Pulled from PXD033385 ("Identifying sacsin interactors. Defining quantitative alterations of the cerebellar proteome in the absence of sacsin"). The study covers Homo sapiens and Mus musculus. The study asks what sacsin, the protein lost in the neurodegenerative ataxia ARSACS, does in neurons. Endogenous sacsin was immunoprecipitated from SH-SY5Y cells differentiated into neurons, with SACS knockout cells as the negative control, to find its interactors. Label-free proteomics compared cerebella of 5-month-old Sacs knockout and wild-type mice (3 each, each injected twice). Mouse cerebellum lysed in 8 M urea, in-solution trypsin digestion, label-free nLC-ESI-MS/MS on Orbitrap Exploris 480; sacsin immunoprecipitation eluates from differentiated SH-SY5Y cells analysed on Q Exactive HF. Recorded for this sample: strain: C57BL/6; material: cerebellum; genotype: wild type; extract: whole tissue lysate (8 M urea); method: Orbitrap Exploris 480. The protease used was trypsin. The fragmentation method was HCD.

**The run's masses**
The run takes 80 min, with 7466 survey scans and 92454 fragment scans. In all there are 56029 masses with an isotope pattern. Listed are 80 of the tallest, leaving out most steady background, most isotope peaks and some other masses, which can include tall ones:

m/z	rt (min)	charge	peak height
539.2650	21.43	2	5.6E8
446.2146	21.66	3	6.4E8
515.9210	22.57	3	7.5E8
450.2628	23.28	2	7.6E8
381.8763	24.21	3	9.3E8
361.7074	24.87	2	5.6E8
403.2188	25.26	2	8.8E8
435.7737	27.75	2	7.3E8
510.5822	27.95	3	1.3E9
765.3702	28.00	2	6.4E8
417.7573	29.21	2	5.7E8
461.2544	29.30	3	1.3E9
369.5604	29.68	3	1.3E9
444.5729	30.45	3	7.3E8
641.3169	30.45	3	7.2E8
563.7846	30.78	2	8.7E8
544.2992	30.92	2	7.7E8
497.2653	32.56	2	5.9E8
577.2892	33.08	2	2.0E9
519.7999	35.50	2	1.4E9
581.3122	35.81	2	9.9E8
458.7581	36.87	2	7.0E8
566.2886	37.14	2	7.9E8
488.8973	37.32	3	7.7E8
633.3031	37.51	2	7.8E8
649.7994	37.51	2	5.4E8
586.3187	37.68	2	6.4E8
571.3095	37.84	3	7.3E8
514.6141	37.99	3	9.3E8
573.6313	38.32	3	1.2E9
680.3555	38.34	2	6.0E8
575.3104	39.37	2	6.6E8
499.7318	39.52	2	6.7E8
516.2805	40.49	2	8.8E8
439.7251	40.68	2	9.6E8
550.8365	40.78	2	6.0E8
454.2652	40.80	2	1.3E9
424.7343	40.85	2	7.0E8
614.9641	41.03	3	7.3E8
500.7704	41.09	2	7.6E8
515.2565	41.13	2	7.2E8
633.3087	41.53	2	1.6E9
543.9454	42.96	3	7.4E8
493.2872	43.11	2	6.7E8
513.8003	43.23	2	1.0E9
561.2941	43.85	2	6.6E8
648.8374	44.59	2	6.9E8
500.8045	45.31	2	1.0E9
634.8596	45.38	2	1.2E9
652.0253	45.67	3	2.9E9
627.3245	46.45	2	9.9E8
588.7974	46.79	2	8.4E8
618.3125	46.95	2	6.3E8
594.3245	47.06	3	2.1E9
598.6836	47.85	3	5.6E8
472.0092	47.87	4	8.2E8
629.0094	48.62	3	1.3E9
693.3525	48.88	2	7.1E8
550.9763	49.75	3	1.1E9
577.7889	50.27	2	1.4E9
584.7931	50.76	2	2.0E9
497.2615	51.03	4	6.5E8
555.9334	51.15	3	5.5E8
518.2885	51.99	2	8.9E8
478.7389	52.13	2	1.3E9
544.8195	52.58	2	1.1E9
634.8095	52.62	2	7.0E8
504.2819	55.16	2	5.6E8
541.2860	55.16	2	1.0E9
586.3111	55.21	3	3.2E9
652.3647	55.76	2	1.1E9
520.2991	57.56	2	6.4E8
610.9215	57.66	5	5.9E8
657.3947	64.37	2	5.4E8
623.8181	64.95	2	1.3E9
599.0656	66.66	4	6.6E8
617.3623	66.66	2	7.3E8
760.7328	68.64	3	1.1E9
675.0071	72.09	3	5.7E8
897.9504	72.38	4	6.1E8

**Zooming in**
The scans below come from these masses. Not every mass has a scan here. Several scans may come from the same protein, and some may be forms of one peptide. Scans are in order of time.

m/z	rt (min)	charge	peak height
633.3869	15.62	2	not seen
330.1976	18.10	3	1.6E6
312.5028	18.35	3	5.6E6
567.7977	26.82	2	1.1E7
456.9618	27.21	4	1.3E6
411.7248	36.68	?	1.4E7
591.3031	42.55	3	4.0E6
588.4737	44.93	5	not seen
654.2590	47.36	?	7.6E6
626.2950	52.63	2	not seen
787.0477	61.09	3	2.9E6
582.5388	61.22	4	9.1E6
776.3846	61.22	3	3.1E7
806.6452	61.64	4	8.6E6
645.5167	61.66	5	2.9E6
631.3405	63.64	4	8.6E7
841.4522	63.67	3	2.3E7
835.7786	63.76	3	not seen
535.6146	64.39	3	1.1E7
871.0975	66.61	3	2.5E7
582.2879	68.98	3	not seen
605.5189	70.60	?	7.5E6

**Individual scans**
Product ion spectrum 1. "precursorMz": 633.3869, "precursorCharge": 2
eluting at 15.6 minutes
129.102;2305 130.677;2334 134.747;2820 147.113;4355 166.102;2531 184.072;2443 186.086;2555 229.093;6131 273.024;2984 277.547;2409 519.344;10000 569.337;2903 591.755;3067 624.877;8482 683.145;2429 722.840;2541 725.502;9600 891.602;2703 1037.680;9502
Top hit: NNPSKPLRVIK
Match confidence: 90%
Protein: WD repeat-containing protein 1 (Wdr1, O88342)
Marked peaks: {"y1 +K": 147.113, "y6": 725.502, "y9 +PSK": 1037.680, "y9²⁺": 519.344, "b2 +NN": 229.093, "y1-H2O": 129.102, "precursor-NH3²⁺": 624.877}

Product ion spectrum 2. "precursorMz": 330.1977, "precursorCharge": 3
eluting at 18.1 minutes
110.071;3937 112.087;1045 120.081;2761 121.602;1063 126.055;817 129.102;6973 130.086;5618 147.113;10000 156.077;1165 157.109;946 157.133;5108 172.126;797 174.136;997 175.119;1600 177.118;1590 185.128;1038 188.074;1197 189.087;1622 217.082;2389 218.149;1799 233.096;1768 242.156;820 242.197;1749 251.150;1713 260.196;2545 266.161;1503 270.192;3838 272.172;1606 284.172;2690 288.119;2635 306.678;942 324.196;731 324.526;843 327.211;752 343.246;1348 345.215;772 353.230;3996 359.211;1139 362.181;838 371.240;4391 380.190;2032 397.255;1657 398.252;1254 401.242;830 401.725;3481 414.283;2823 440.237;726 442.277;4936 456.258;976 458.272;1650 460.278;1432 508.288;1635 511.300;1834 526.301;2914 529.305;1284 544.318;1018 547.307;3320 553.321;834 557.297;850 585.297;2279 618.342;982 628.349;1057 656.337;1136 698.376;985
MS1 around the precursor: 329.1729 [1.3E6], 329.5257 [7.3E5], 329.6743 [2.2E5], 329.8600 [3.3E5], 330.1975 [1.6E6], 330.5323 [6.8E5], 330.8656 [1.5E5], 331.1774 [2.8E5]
Top hit: RITASEALK
Match confidence: 99%
Protein: Calcium/calmodulin-dependent protein kinase type II subunit delta (Camk2d, Q6PHZ2)
Marked peaks: {"y1 +K": 147.113, "y2 +L": 260.196, "y4 +EA": 460.278, "y5 +S": 547.307, "y6 +A": 618.342, "b2 +RI": 270.192, "b3 +T": 371.240, "b4 +A": 442.277, "b5 +S": 529.305, "y1-H2O": 129.102, "y1-NH3": 130.086, "b3-H2O": 353.230, "b3-H2O²⁺": 177.118, "b5-H2O": 511.300, "a2": 242.197, "a3": 343.246, "a4": 414.283, "precursor-H2O³⁺": 324.196, "ASE internal": 288.119, "imm. R-NH3": 112.087}

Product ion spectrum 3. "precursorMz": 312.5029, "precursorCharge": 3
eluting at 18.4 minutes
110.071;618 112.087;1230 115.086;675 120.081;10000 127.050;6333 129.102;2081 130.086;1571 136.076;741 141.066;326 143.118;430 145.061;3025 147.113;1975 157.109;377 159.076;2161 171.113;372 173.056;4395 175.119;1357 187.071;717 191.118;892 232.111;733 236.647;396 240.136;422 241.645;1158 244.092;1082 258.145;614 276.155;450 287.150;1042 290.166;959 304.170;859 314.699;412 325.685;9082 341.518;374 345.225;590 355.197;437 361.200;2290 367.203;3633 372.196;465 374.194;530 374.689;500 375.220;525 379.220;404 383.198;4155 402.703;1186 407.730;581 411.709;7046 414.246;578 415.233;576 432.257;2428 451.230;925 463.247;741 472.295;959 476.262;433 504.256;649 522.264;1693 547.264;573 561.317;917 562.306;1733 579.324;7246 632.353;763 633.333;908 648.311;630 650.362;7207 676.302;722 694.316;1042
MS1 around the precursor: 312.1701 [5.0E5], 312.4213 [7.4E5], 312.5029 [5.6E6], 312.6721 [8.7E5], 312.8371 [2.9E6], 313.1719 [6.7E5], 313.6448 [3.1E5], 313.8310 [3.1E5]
Top hit: IGDAFREK
Match confidence: 99%
Protein: Alpha-aminoadipic semialdehyde dehydrogenase (Aldh7a1, Q9DBF1)
Marked peaks: {"y1 +K": 147.113, "y2 +E": 276.155, "y3 +R": 432.257, "y4 +F": 579.324, "y4²⁺": 290.166, "y5 +A": 650.362, "y5²⁺": 325.685, "y6²⁺ +D": 383.198, "y7²⁺ +G": 411.709, "b2 +IG": 171.113, "y1-H2O": 129.102, "y1-NH3": 130.086, "y3-H2O": 414.246, "y3-NH3": 415.233, "y4-H2O": 561.317, "y5-H2O": 632.353, "y5-NH3": 633.333, "y6-H2O²⁺": 374.194, "y6-NH3²⁺": 374.689, "y7-H2O²⁺": 402.703, "a2": 143.118, "a3": 258.145, "GD-CO internal": 145.061, "DA-CO internal": 159.076, "GD internal": 173.056, "DA internal": 187.071, "GDA internal": 244.092, "AFRE internal": 504.256, "imm. R-NH3": 112.087, "imm. F": 120.081}

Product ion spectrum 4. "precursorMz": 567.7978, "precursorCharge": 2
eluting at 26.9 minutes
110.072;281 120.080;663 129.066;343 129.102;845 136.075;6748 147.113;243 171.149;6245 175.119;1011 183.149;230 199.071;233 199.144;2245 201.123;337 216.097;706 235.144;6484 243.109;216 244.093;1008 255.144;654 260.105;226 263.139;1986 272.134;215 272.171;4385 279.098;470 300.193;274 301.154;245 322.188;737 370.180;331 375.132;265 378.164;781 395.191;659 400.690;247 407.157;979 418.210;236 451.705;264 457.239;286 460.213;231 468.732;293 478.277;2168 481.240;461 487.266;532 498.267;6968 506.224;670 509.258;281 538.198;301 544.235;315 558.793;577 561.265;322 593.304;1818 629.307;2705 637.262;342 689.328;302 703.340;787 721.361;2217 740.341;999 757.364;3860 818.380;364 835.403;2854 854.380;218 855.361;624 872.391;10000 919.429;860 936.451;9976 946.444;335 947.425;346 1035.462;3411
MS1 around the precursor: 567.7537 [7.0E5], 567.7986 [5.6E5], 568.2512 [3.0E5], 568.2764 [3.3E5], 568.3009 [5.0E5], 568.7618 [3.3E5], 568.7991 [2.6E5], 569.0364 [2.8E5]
Top hit: VVTNQDGVFR
Match confidence: 99%
Protein: Phosphatidylinositol-3-phosphatase SAC1 (Sacm1l, Q9EP69)
Marked peaks: {"y1 +R": 175.119, "y2 +F": 322.188, "y4 +GV": 478.277, "y5 +D": 593.304, "y6 +Q": 721.361, "y7 +N": 835.403, "y7²⁺": 418.210, "y8 +T": 936.451, "y8²⁺": 468.732, "b2 +VV": 199.144, "b3 +T": 300.193, "y7-NH3": 818.380, "y8-NH3": 919.429, "y8-NH3²⁺": 460.213, "y9-H2O²⁺": 509.258, "a2": 171.149, "precursor-H2O²⁺": 558.793, "imm. F": 120.080}

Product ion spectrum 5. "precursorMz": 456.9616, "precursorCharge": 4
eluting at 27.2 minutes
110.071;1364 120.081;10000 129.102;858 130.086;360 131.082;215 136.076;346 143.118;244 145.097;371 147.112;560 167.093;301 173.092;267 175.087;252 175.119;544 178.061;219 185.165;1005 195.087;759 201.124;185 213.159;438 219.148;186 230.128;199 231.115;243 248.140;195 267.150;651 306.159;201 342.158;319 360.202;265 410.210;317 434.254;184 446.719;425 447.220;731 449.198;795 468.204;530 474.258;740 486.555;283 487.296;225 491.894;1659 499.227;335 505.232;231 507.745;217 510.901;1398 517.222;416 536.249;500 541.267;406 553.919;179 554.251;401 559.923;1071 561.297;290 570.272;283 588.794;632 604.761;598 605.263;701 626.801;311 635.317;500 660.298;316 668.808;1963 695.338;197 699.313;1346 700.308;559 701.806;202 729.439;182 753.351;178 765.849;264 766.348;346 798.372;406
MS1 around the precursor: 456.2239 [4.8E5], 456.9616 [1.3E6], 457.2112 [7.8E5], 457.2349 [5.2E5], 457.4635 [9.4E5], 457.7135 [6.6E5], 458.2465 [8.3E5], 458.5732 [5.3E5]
Top hit: FFGHC[Carbamidomethyl]NDLDREMRK
Match confidence: 99%
Protein: COX assembly mitochondrial protein 2 homolog (Cmc2, Q8K199)
Marked peaks: {"y1 +K": 147.112, "y3 +MR": 434.254, "y5²⁺ +RE": 360.202, "y7²⁺ +LD": 474.258, "y9²⁺ +ND": 588.794, "y10²⁺ +C[Carbamidomethyl]": 668.808, "y11³⁺ +H": 491.894, "y12²⁺ +G": 765.849, "y12³⁺": 510.901, "y13³⁺ +F": 559.923, "y1-H2O": 129.102, "y1-NH3": 130.086, "y10-NH3²⁺": 660.298, "a2": 267.150, "GH-CO internal": 167.093, "GH internal": 195.087, "FGH internal": 342.158, "imm. H": 110.071, "imm. F": 120.081, "y12²⁺ iso1": 766.348}

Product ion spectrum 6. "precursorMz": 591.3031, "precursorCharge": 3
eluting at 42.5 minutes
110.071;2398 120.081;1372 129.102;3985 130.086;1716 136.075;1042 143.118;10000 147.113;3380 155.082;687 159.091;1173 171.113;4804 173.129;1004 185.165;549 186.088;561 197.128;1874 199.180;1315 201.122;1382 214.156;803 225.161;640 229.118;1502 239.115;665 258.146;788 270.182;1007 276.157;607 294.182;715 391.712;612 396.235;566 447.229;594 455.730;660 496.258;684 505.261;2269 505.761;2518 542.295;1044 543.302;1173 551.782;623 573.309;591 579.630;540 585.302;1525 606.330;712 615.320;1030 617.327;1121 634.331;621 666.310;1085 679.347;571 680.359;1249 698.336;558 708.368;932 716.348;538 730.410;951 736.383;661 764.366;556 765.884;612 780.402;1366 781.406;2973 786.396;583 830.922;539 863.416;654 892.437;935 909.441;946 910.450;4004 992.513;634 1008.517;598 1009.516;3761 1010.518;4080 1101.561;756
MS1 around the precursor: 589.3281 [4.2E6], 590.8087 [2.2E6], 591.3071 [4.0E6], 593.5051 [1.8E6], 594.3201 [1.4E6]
Top hit: QLDWKDQQLNNLEK
Match confidence: 99%
Protein: Inward rectifier potassium channel 16 (Kcnj16, Q9Z307)
Marked peaks: {"y1 +K": 147.113, "y2 +E": 276.157, "y5 +NNL": 617.327, "y6 +L": 730.410, "y9 +DQQ": 1101.561, "y10²⁺ +K": 615.320, "y11²⁺ +W": 708.368, "y12²⁺ +D": 765.884, "y1-H2O": 129.102, "y1-NH3": 130.086, "y2-H2O": 258.146, "y10-H2O²⁺": 606.330, "a2": 214.156, "precursor-H2O³⁺": 585.302, "imm. W": 159.091}

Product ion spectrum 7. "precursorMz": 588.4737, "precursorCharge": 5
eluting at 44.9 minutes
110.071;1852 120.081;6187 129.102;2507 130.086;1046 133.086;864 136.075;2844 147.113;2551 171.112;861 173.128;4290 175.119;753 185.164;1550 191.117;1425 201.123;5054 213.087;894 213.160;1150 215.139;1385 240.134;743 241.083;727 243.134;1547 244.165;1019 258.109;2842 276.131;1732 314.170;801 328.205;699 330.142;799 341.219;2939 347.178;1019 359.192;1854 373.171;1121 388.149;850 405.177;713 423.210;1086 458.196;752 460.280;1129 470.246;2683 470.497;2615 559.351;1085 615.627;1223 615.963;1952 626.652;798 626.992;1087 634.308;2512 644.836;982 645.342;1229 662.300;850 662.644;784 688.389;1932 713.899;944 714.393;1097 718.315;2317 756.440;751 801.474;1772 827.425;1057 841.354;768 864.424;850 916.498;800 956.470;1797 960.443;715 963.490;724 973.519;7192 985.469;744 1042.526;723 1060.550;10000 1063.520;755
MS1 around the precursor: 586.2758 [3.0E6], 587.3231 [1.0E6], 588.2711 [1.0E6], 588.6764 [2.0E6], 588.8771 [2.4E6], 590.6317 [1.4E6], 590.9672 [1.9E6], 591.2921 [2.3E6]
Top hit: LEAPDADELPRSDFDPGQDTYQHPPK
Match confidence: 90%
Protein: Aconitate hydratase, mitochondrial (Aco2, Q99KI0)
Marked peaks: {"y1 +K": 147.113, "y2 +P": 244.165, "y3 +P": 341.219, "y3²⁺": 171.112, "y8": 985.469, "y11²⁺ +PGQ": 634.308, "y11³⁺": 423.210, "y17³⁺": 662.300, "b2 +LE": 243.134, "b3 +A": 314.170, "b8": 841.354, "y1-H2O": 129.102, "y1-NH3": 130.086, "a2": 215.139, "PRSDFD internal": 718.315, "imm. H": 110.071, "imm. F": 120.081, "imm. Y": 136.075}
Likely interfering peptide: ISGDLEVLAEK (2+, m/z 587.32): b2 201.123, b4 373.171, y6 688.389, y7 801.474, y8 916.498, y9 973.519, y10 1060.550

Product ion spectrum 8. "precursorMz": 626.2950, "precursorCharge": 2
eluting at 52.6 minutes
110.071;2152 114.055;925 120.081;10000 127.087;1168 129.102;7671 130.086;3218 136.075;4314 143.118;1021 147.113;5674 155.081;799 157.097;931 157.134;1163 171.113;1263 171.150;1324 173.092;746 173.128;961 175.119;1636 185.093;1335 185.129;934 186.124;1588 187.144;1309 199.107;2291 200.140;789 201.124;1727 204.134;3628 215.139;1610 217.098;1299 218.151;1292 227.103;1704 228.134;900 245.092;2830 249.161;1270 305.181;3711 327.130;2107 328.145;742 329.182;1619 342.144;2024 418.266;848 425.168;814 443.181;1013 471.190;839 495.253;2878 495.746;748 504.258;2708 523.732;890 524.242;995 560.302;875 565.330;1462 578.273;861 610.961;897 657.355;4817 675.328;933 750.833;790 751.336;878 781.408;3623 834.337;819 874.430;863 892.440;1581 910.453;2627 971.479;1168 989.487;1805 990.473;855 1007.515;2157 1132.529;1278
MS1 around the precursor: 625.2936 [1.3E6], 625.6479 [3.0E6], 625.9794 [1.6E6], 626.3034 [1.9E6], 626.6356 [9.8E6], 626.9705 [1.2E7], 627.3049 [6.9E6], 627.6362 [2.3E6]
Top hit: FN[Ammonia-loss]PETDFLTGK
Match confidence: 75%
Protein: Aconitate hydratase, mitochondrial (Aco2, Q99KI0), if the peptide is right
Marked peaks: {"y1 +K": 147.113, "y2 +G": 204.134, "y3 +T": 305.181, "y4 +L": 418.266, "y5 +F": 565.330, "y7 +TD": 781.408, "y8 +E": 910.453, "y9 +P": 1007.515, "y9²⁺": 504.258, "b2 +FN[Ammonia-loss]": 245.092, "b3 +P": 342.144, "b4 +E": 471.190, "b7 +TDF": 834.337, "y1-H2O": 129.102, "y1-NH3": 130.086, "y2-H2O": 186.124, "y8-H2O": 892.440, "y9-H2O": 989.487, "y9-NH3": 990.473, "y9-H2O²⁺": 495.253, "y9-NH3²⁺": 495.746, "a2": 217.098, "LT-CO internal": 187.144, "PE-CO internal": 199.107, "LT internal": 215.139, "PE internal": 227.103, "N[Ammonia-loss]PET internal": 425.168, "PETD internal": 443.181, "imm. F": 120.081}

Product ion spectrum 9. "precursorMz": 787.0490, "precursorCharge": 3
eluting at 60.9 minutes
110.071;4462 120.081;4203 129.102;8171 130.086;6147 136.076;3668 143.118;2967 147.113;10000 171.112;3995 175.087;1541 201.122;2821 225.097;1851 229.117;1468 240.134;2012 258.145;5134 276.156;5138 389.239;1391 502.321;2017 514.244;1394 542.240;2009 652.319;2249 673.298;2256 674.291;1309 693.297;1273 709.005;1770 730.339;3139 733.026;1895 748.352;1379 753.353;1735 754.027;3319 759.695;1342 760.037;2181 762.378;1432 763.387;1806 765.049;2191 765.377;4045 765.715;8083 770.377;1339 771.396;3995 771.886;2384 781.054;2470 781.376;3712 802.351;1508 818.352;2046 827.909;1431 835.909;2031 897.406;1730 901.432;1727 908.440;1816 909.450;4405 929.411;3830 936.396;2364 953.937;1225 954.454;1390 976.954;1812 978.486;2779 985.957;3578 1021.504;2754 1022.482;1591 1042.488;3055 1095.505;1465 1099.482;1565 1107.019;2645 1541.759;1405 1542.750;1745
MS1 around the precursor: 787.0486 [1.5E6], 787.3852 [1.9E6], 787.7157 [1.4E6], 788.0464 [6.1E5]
Top hit: VAM[Oxidation]SHFEP[Oxidation]SEYIRYDLLEK
Match confidence: 60%
Protein: Aconitate hydratase, mitochondrial (Aco2, Q99KI0), if the peptide is right
Marked peaks: {"y1 +K": 147.113, "y2 +E": 276.156, "y3 +L": 389.239, "y4 +L": 502.321, "y12²⁺": 771.396, "y13²⁺ +E": 835.909, "y14²⁺ +F": 909.450, "y16²⁺ +SH": 1021.504, "y18³⁺ +AM[Oxidation]": 754.027, "b2 +VA": 171.112, "b5 +M[Oxidation]SH": 542.240, "b7 +FE": 818.352, "b15²⁺": 929.411, "b16²⁺ +L": 985.957, "b17²⁺ +L": 1042.488, "b18²⁺ +E": 1107.019, "y1-H2O": 129.102, "y1-NH3": 130.086, "y2-H2O": 258.145, "y6-NH3": 763.387, "b16-H2O²⁺": 976.954, "a2": 143.118, "a5": 514.244, "precursor-CH4SO³⁺": 765.715, "precursor-H2O³⁺": 781.054, "precursor-NH3³⁺": 781.376, "DL-CO internal": 201.122, "SH internal": 225.097, "DL internal": 229.117, "P[Oxidation]SEYIR internal": 762.378, "imm. H": 110.071, "imm. F": 120.081, "imm. Y": 136.076}

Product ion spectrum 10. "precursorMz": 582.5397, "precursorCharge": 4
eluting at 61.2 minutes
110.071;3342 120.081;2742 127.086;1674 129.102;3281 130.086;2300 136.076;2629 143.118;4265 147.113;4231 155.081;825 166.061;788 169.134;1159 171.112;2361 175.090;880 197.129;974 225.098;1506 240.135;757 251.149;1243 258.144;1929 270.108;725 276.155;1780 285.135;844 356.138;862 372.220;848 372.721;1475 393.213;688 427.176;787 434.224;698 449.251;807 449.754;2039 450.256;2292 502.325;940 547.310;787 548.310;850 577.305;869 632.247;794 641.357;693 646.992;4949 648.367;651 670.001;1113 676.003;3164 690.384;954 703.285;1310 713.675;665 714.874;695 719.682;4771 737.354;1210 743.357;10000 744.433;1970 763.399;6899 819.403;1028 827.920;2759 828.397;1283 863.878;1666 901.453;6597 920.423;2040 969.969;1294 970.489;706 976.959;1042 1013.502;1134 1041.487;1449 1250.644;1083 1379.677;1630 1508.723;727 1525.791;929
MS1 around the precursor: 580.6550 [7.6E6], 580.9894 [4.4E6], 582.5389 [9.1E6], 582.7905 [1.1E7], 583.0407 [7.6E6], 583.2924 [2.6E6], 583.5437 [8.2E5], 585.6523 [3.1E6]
Top hit: VAMSHFEPSEYIRYDLLEK
Match confidence: 99%
Protein: Aconitate hydratase, mitochondrial (Aco2, Q99KI0)
Marked peaks: {"y1 +K": 147.113, "y2 +E": 276.155, "y4 +LL": 502.325, "y11²⁺": 714.874, "y12 +P": 1525.791, "y12²⁺": 763.399, "y13²⁺ +E": 827.920, "y14²⁺ +F": 901.453, "y15³⁺ +H": 646.992, "y16²⁺ +S": 1013.502, "y16³⁺": 676.003, "y17³⁺ +M": 719.682, "y18³⁺ +A": 743.357, "b2 +VA": 171.112, "y1-H2O": 129.102, "y1-NH3": 130.086, "y2-H2O": 258.144, "y13-NH3²⁺": 819.403, "a2": 143.118, "SH internal": 225.098, "HF internal": 285.135, "MSH internal": 356.138, "AMSH internal": 427.176, "imm. H": 110.071, "imm. F": 120.081, "imm. Y": 136.076}

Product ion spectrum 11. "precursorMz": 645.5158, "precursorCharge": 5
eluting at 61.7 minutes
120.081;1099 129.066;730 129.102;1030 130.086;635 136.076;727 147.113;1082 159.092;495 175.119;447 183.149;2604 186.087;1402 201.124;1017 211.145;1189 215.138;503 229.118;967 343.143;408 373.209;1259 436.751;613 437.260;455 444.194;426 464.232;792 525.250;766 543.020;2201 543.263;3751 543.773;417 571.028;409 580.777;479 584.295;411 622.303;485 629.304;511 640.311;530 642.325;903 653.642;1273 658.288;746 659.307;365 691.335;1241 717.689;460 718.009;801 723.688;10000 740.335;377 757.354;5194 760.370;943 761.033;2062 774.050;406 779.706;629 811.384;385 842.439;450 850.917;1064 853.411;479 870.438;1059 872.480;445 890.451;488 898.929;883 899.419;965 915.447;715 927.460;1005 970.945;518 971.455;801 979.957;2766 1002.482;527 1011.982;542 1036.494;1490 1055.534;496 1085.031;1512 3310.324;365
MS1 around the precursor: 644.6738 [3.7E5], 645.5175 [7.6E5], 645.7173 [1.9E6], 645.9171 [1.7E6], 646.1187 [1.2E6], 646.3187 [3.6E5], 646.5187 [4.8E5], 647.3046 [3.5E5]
Top hit: VPMNTVDLGQPIEEWRDLQGGEKEEPEK
Match confidence: 95%
Protein: Synaptotagmin-2 (Syt2, P46097)
Marked peaks: {"y1 +K": 147.113, "y3 +PE": 373.209, "y9": 1002.482, "y11²⁺ +LQ": 622.303, "y14²⁺ +WRD": 850.917, "y15²⁺ +E": 915.447, "y16²⁺ +E": 979.957, "y16³⁺": 653.642, "y17²⁺ +I": 1036.494, "y17³⁺": 691.335, "y18²⁺ +P": 1085.031, "y18³⁺": 723.688, "b5": 543.263, "b6 +V": 642.325, "b7 +D": 757.354, "b8 +L": 870.438, "b9 +G": 927.460, "b10 +Q": 1055.534, "y1-H2O": 129.102, "y1-NH3": 130.086, "y8-H2O²⁺": 464.232, "y16-H2O²⁺": 970.945, "y16-NH3²⁺": 971.455, "b5-H2O": 525.250, "b7-NH3": 740.335, "b8-NH3": 853.411, "a8": 842.439, "PI-CO internal": 183.149, "GQ internal": 186.087, "TV internal": 201.124, "PI internal": 211.145, "DL internal": 229.118, "PMN internal": 343.143, "PMNT internal": 444.194, "PMNTVD internal": 658.288, "imm. W": 159.092}

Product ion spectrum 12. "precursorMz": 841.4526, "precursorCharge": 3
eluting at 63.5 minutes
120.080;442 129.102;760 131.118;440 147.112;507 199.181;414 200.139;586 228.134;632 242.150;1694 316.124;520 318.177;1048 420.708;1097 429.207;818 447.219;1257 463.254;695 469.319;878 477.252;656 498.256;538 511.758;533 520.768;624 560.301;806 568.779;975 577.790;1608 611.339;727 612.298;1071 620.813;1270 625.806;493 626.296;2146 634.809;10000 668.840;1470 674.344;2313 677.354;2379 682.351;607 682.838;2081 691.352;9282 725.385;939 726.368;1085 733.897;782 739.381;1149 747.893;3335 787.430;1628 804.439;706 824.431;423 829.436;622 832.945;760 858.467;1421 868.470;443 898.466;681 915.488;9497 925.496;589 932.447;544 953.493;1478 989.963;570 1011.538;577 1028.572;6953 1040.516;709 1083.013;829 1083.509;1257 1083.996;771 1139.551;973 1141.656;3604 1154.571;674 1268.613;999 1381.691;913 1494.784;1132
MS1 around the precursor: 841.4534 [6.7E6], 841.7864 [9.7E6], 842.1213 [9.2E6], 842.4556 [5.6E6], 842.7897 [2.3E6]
Top hit: FRGHLDNISNNLLIGAINIENGK
Match confidence: 99%
Protein: Aconitate hydratase, mitochondrial (Aco2, Q99KI0)
Marked peaks: {"y1 +K": 147.112, "y3 +NG": 318.177, "y4 +E": 447.219, "y5 +I": 560.301, "y6 +N": 674.344, "y7 +I": 787.430, "y8 +A": 858.467, "y9 +G": 915.488, "y10 +I": 1028.572, "y11 +L": 1141.656, "b4": 498.256, "b5 +L": 611.339, "b6 +D": 726.368, "b7²⁺ +N": 420.708, "b8 +I": 953.493, "b8²⁺": 477.252, "b9 +S": 1040.516, "b9²⁺": 520.768, "b10 +N": 1154.571, "b10²⁺": 577.790, "b11 +N": 1268.613, "b11²⁺": 634.809, "b12 +L": 1381.691, "b12²⁺": 691.352, "b13 +L": 1494.784, "b13²⁺": 747.893, "b14²⁺ +I": 804.439, "b15²⁺ +G": 832.945, "b16²⁺ +A": 868.470, "y1-H2O": 129.102, "y4-H2O": 429.207, "y9-NH3": 898.466, "y10-NH3": 1011.538, "b9-H2O²⁺": 511.758, "b10-H2O²⁺": 568.779, "b11-H2O²⁺": 625.806, "b11-NH3²⁺": 626.296, "b12-H2O²⁺": 682.351, "b12-NH3²⁺": 682.838, "b13-NH3²⁺": 739.381, "b15-NH3²⁺": 824.431, "a8": 925.496, "NI-CO internal": 200.139, "NI internal": 228.134, "IGA internal": 242.150, "SNN internal": 316.124, "imm. F": 120.080}

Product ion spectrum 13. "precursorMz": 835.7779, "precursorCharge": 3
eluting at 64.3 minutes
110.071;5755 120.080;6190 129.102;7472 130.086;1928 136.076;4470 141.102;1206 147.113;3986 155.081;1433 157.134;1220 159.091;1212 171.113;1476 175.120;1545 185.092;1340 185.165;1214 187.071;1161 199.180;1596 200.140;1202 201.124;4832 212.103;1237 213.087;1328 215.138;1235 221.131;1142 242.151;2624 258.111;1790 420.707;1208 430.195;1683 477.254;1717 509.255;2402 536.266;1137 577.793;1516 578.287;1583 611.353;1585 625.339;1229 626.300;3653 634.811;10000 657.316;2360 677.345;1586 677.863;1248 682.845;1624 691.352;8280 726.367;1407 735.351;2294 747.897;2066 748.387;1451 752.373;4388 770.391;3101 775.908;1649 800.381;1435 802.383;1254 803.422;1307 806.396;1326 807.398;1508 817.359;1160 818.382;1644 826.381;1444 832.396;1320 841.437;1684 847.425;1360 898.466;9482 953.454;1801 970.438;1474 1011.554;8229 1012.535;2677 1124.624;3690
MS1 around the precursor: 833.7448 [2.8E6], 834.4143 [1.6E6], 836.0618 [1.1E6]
Against scan 12, the neutral mass is about 17.02 Da lighter. Shared peaks include that scan's b6, b7²⁺, b8²⁺, b10²⁺, b11²⁺, b12²⁺, b13²⁺ and y1. Moved by the same mass: that scan's y4 to 430.195, y6 to 657.316, y7 to 770.391, y8 to 841.437, y9 to 898.466.
Top hit: FRGHLDNISNNLLIGAINIEN[Ammonia-loss]GK
Match confidence: 60%
Close rivals: FRGHLDNISNNLLIGAIN[Ammonia-loss]IENGK, probability 15%
Positional isomers that this scan does not fully resolve.
Protein: Aconitate hydratase, mitochondrial (Aco2, Q99KI0), if the peptide is right
Marked peaks under the best match: {"y1 +K": 147.113, "y4 +EN[Ammonia-loss]G": 430.195, "y6 +NI": 657.316, "y7 +I": 770.391, "y8 +A": 841.437, "y9 +G": 898.466, "y10 +I": 1011.554, "y11 +L": 1124.624, "b5": 611.353, "b6 +D": 726.367, "b7²⁺ +N": 420.707, "b8²⁺ +I": 477.254, "b10²⁺ +SN": 577.793, "b11²⁺ +N": 634.811, "b12²⁺ +L": 691.352, "b13²⁺ +L": 747.897, "y1-H2O": 129.102, "y1-NH3": 130.086, "b11-NH3²⁺": 626.300, "b12-NH3²⁺": 682.845, "IG internal": 171.113, "IS internal": 201.124, "IGA internal": 242.151, "imm. H": 110.071, "imm. F": 120.080}

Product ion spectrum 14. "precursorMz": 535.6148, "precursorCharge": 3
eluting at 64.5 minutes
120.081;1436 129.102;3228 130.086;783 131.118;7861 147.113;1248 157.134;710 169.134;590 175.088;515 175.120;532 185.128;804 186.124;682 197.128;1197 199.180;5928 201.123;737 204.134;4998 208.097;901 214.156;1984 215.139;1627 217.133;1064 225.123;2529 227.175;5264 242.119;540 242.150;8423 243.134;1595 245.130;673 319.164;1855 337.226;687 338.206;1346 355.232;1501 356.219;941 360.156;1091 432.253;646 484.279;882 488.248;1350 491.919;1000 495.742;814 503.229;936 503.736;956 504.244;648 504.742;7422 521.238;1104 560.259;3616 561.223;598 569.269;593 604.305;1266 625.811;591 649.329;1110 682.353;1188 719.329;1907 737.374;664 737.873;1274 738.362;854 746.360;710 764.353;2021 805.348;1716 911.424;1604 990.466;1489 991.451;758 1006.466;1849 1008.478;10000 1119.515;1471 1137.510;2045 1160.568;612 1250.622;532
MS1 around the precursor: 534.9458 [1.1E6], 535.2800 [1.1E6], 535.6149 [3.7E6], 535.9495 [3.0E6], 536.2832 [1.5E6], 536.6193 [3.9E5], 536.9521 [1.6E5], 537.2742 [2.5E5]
Top hit: LQLLEPFDKW[Oxidation]DGK
Match confidence: 90%
Protein: Aconitate hydratase, mitochondrial (Aco2, Q99KI0)
Marked peaks: {"y1 +K": 147.113, "y2 +G": 204.134, "y3 +D": 319.164, "y4 +W[Oxidation]": 521.238, "y5 +K": 649.329, "y6 +D": 764.353, "y7 +F": 911.424, "y8 +P": 1008.478, "y8²⁺": 504.742, "y9 +E": 1137.510, "y9²⁺": 569.269, "y10 +L": 1250.622, "y10²⁺": 625.811, "y11²⁺ +L": 682.353, "b2 +LQ": 242.150, "b3 +L": 355.232, "y1-H2O": 129.102, "y1-NH3": 130.086, "y2-H2O": 186.124, "y4-H2O": 503.229, "y6-H2O": 746.360, "y8-H2O": 990.466, "y8-NH3": 991.451, "y8-H2O²⁺": 495.742, "y9-H2O": 1119.515, "y9-H2O²⁺": 560.259, "y12-H2O²⁺": 737.374, "y12-NH3²⁺": 737.873, "b2-NH3": 225.123, "b3-H2O": 337.226, "b3-NH3": 338.206, "a2": 214.156, "LL-CO internal": 199.180, "LE-CO internal": 215.139, "PF-CO internal": 217.133, "LL internal": 227.175, "LE internal": 243.134, "PF internal": 245.130, "LLE internal": 356.219, "PFD internal": 360.156, "QLLE internal": 484.279, "PFDK internal": 488.248, "PFDKW[Oxidation]D internal": 805.348, "imm. F": 120.081}

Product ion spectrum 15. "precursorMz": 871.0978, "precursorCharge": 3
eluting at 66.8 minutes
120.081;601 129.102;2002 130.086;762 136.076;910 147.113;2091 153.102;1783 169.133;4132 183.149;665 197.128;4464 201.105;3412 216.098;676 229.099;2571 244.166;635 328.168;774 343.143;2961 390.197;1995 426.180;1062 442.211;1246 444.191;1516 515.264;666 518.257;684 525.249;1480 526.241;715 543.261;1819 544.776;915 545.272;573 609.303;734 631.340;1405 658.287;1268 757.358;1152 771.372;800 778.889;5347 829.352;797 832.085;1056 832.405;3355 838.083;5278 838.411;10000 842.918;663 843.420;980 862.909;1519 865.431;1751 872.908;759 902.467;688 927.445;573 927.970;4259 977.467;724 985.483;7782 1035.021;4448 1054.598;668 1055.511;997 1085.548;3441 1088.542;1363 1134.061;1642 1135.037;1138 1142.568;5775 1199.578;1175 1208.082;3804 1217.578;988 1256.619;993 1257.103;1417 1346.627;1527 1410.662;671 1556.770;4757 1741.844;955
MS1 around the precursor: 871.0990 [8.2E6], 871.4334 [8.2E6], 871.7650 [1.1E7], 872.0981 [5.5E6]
Against scan 11, the neutral mass is about 612.27 Da lighter. Recurring here: scan 11's b5, b7, b9, b10 and y1. Moved by the same mass, divided by the ion's charge: that scan's y14²⁺ to 544.776 (y9²⁺ here), y15²⁺ to 609.303 (y10²⁺ here), y18²⁺ to 778.889 (y13²⁺ here).
Top hit: VPMNTVDLGQPIEEWRDLQGGEK
Match confidence: 99%
Protein: Synaptotagmin-2 (Syt2, P46097)
Marked peaks: {"y1 +K": 147.113, "y4 +GGE": 390.197, "y5 +Q": 518.257, "y6 +L": 631.340, "y8 +RD": 902.467, "y9 +W": 1088.542, "y9²⁺": 544.776, "y10 +E": 1217.578, "y10²⁺": 609.303, "y11 +E": 1346.627, "y13 +PI": 1556.770, "y13²⁺": 778.889, "y14²⁺ +Q": 842.918, "y15 +G": 1741.844, "y16²⁺ +L": 927.970, "y17²⁺ +D": 985.483, "y18²⁺ +V": 1035.021, "y19²⁺ +T": 1085.548, "y20²⁺ +N": 1142.568, "y21²⁺ +M": 1208.082, "y22²⁺ +P": 1256.619, "b2 +VP": 197.128, "b3 +M": 328.168, "b4 +N": 442.211, "b5 +T": 543.261, "b7 +VD": 757.358, "b9 +LG": 927.445, "b10 +Q": 1055.511, "y1-H2O": 129.102, "y1-NH3": 130.086, "y10-H2O": 1199.578, "y15-NH3²⁺": 862.909, "y20-NH3²⁺": 1134.061, "b5-H2O": 525.249, "b5-NH3": 526.241, "a2": 169.133, "a5": 515.264, "precursor-NH3³⁺": 865.431, "PM-CO internal": 201.105, "NT internal": 216.098, "PM internal": 229.099, "PMN internal": 343.143, "PMNT internal": 444.191, "PMNTVD internal": 658.287, "y14²⁺ iso1": 843.420}

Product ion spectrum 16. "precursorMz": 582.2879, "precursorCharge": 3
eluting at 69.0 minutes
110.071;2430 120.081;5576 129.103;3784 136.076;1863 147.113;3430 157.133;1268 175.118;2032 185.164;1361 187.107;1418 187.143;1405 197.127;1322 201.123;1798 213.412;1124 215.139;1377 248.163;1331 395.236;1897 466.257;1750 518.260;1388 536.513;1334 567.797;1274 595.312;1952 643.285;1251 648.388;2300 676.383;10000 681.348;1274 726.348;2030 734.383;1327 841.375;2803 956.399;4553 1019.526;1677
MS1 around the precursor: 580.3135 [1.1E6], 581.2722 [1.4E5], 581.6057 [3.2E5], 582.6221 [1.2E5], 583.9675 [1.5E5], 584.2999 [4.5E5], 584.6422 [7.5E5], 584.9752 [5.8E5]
Top hit: FRISTAIDDMEAFTK
Match confidence: 99%
Protein: Deoxynucleoside triphosphate triphosphohydrolase SAMHD1 (Samhd1, Q60710)
Marked peaks: {"y1 +K": 147.113, "y2 +T": 248.163, "y3 +F": 395.236, "y5 +EA": 595.312, "y6 +M": 726.348, "y7 +D": 841.375, "y8 +D": 956.399, "b6": 676.383, "b9 +IDD": 1019.526, "y1-H2O": 129.103, "a6": 648.388, "IS internal": 201.123, "imm. F": 120.081}

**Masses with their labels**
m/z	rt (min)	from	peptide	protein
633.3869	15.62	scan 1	NNPSKPLRVIK	Wdr1
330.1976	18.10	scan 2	RITASEALK	Camk2d
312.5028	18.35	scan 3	IGDAFREK	Aldh7a1
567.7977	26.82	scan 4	VVTNQDGVFR	Sacm1l
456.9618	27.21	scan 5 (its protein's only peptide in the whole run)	FFGHC[Carbamidomethyl]NDLDREMRK	Cmc2 (rests on one peptide)
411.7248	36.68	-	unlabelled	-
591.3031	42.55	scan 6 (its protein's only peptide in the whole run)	QLDWKDQQLNNLEK	Kcnj16 (rests on one peptide)
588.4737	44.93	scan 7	LEAPDADELPRSDFDPGQDTYQHPPK	Aco2
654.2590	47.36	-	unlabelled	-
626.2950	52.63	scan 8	FN[Ammonia-loss]PETDFLTGK (uncertain)	Aco2, if the peptide is right
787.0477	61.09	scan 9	VAM[Oxidation]SHFEP[Oxidation]SEYIRYDLLEK (uncertain)	Aco2, if the peptide is right
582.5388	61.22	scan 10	VAMSHFEPSEYIRYDLLEK	Aco2
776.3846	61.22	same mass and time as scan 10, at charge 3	VAMSHFEPSEYIRYDLLEK	Aco2
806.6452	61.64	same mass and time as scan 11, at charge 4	VPMNTVDLGQPIEEWRDLQGGEKEEPEK	Syt2
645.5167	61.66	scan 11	VPMNTVDLGQPIEEWRDLQGGEKEEPEK	Syt2
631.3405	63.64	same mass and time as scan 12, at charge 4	FRGHLDNISNNLLIGAINIENGK	Aco2
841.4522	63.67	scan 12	FRGHLDNISNNLLIGAINIENGK	Aco2
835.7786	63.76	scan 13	FRGHLDNISNNLLIGAINIEN[Ammonia-loss]GK (uncertain)	Aco2, if the peptide is right
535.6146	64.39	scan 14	LQLLEPFDKW[Oxidation]DGK	Aco2
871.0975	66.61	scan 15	VPMNTVDLGQPIEEWRDLQGGEK	Syt2
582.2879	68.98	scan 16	FRISTAIDDMEAFTK	Samhd1
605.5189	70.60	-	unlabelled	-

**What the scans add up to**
- Scans 7, 10, 12 and 14: 4 peptides of Aconitate hydratase, mitochondrial (Aco2, Q99KI0). These scans cover residues 32-50, 524-549, 565-577 and 606-628 of its 780 residues. Scans 8, 9 and 13 may belong here too.
- Scans 11 and 15: 2 peptides of Synaptotagmin-2 (Syt2, P46097). These scans cover residues 246-273 of its 422 residues.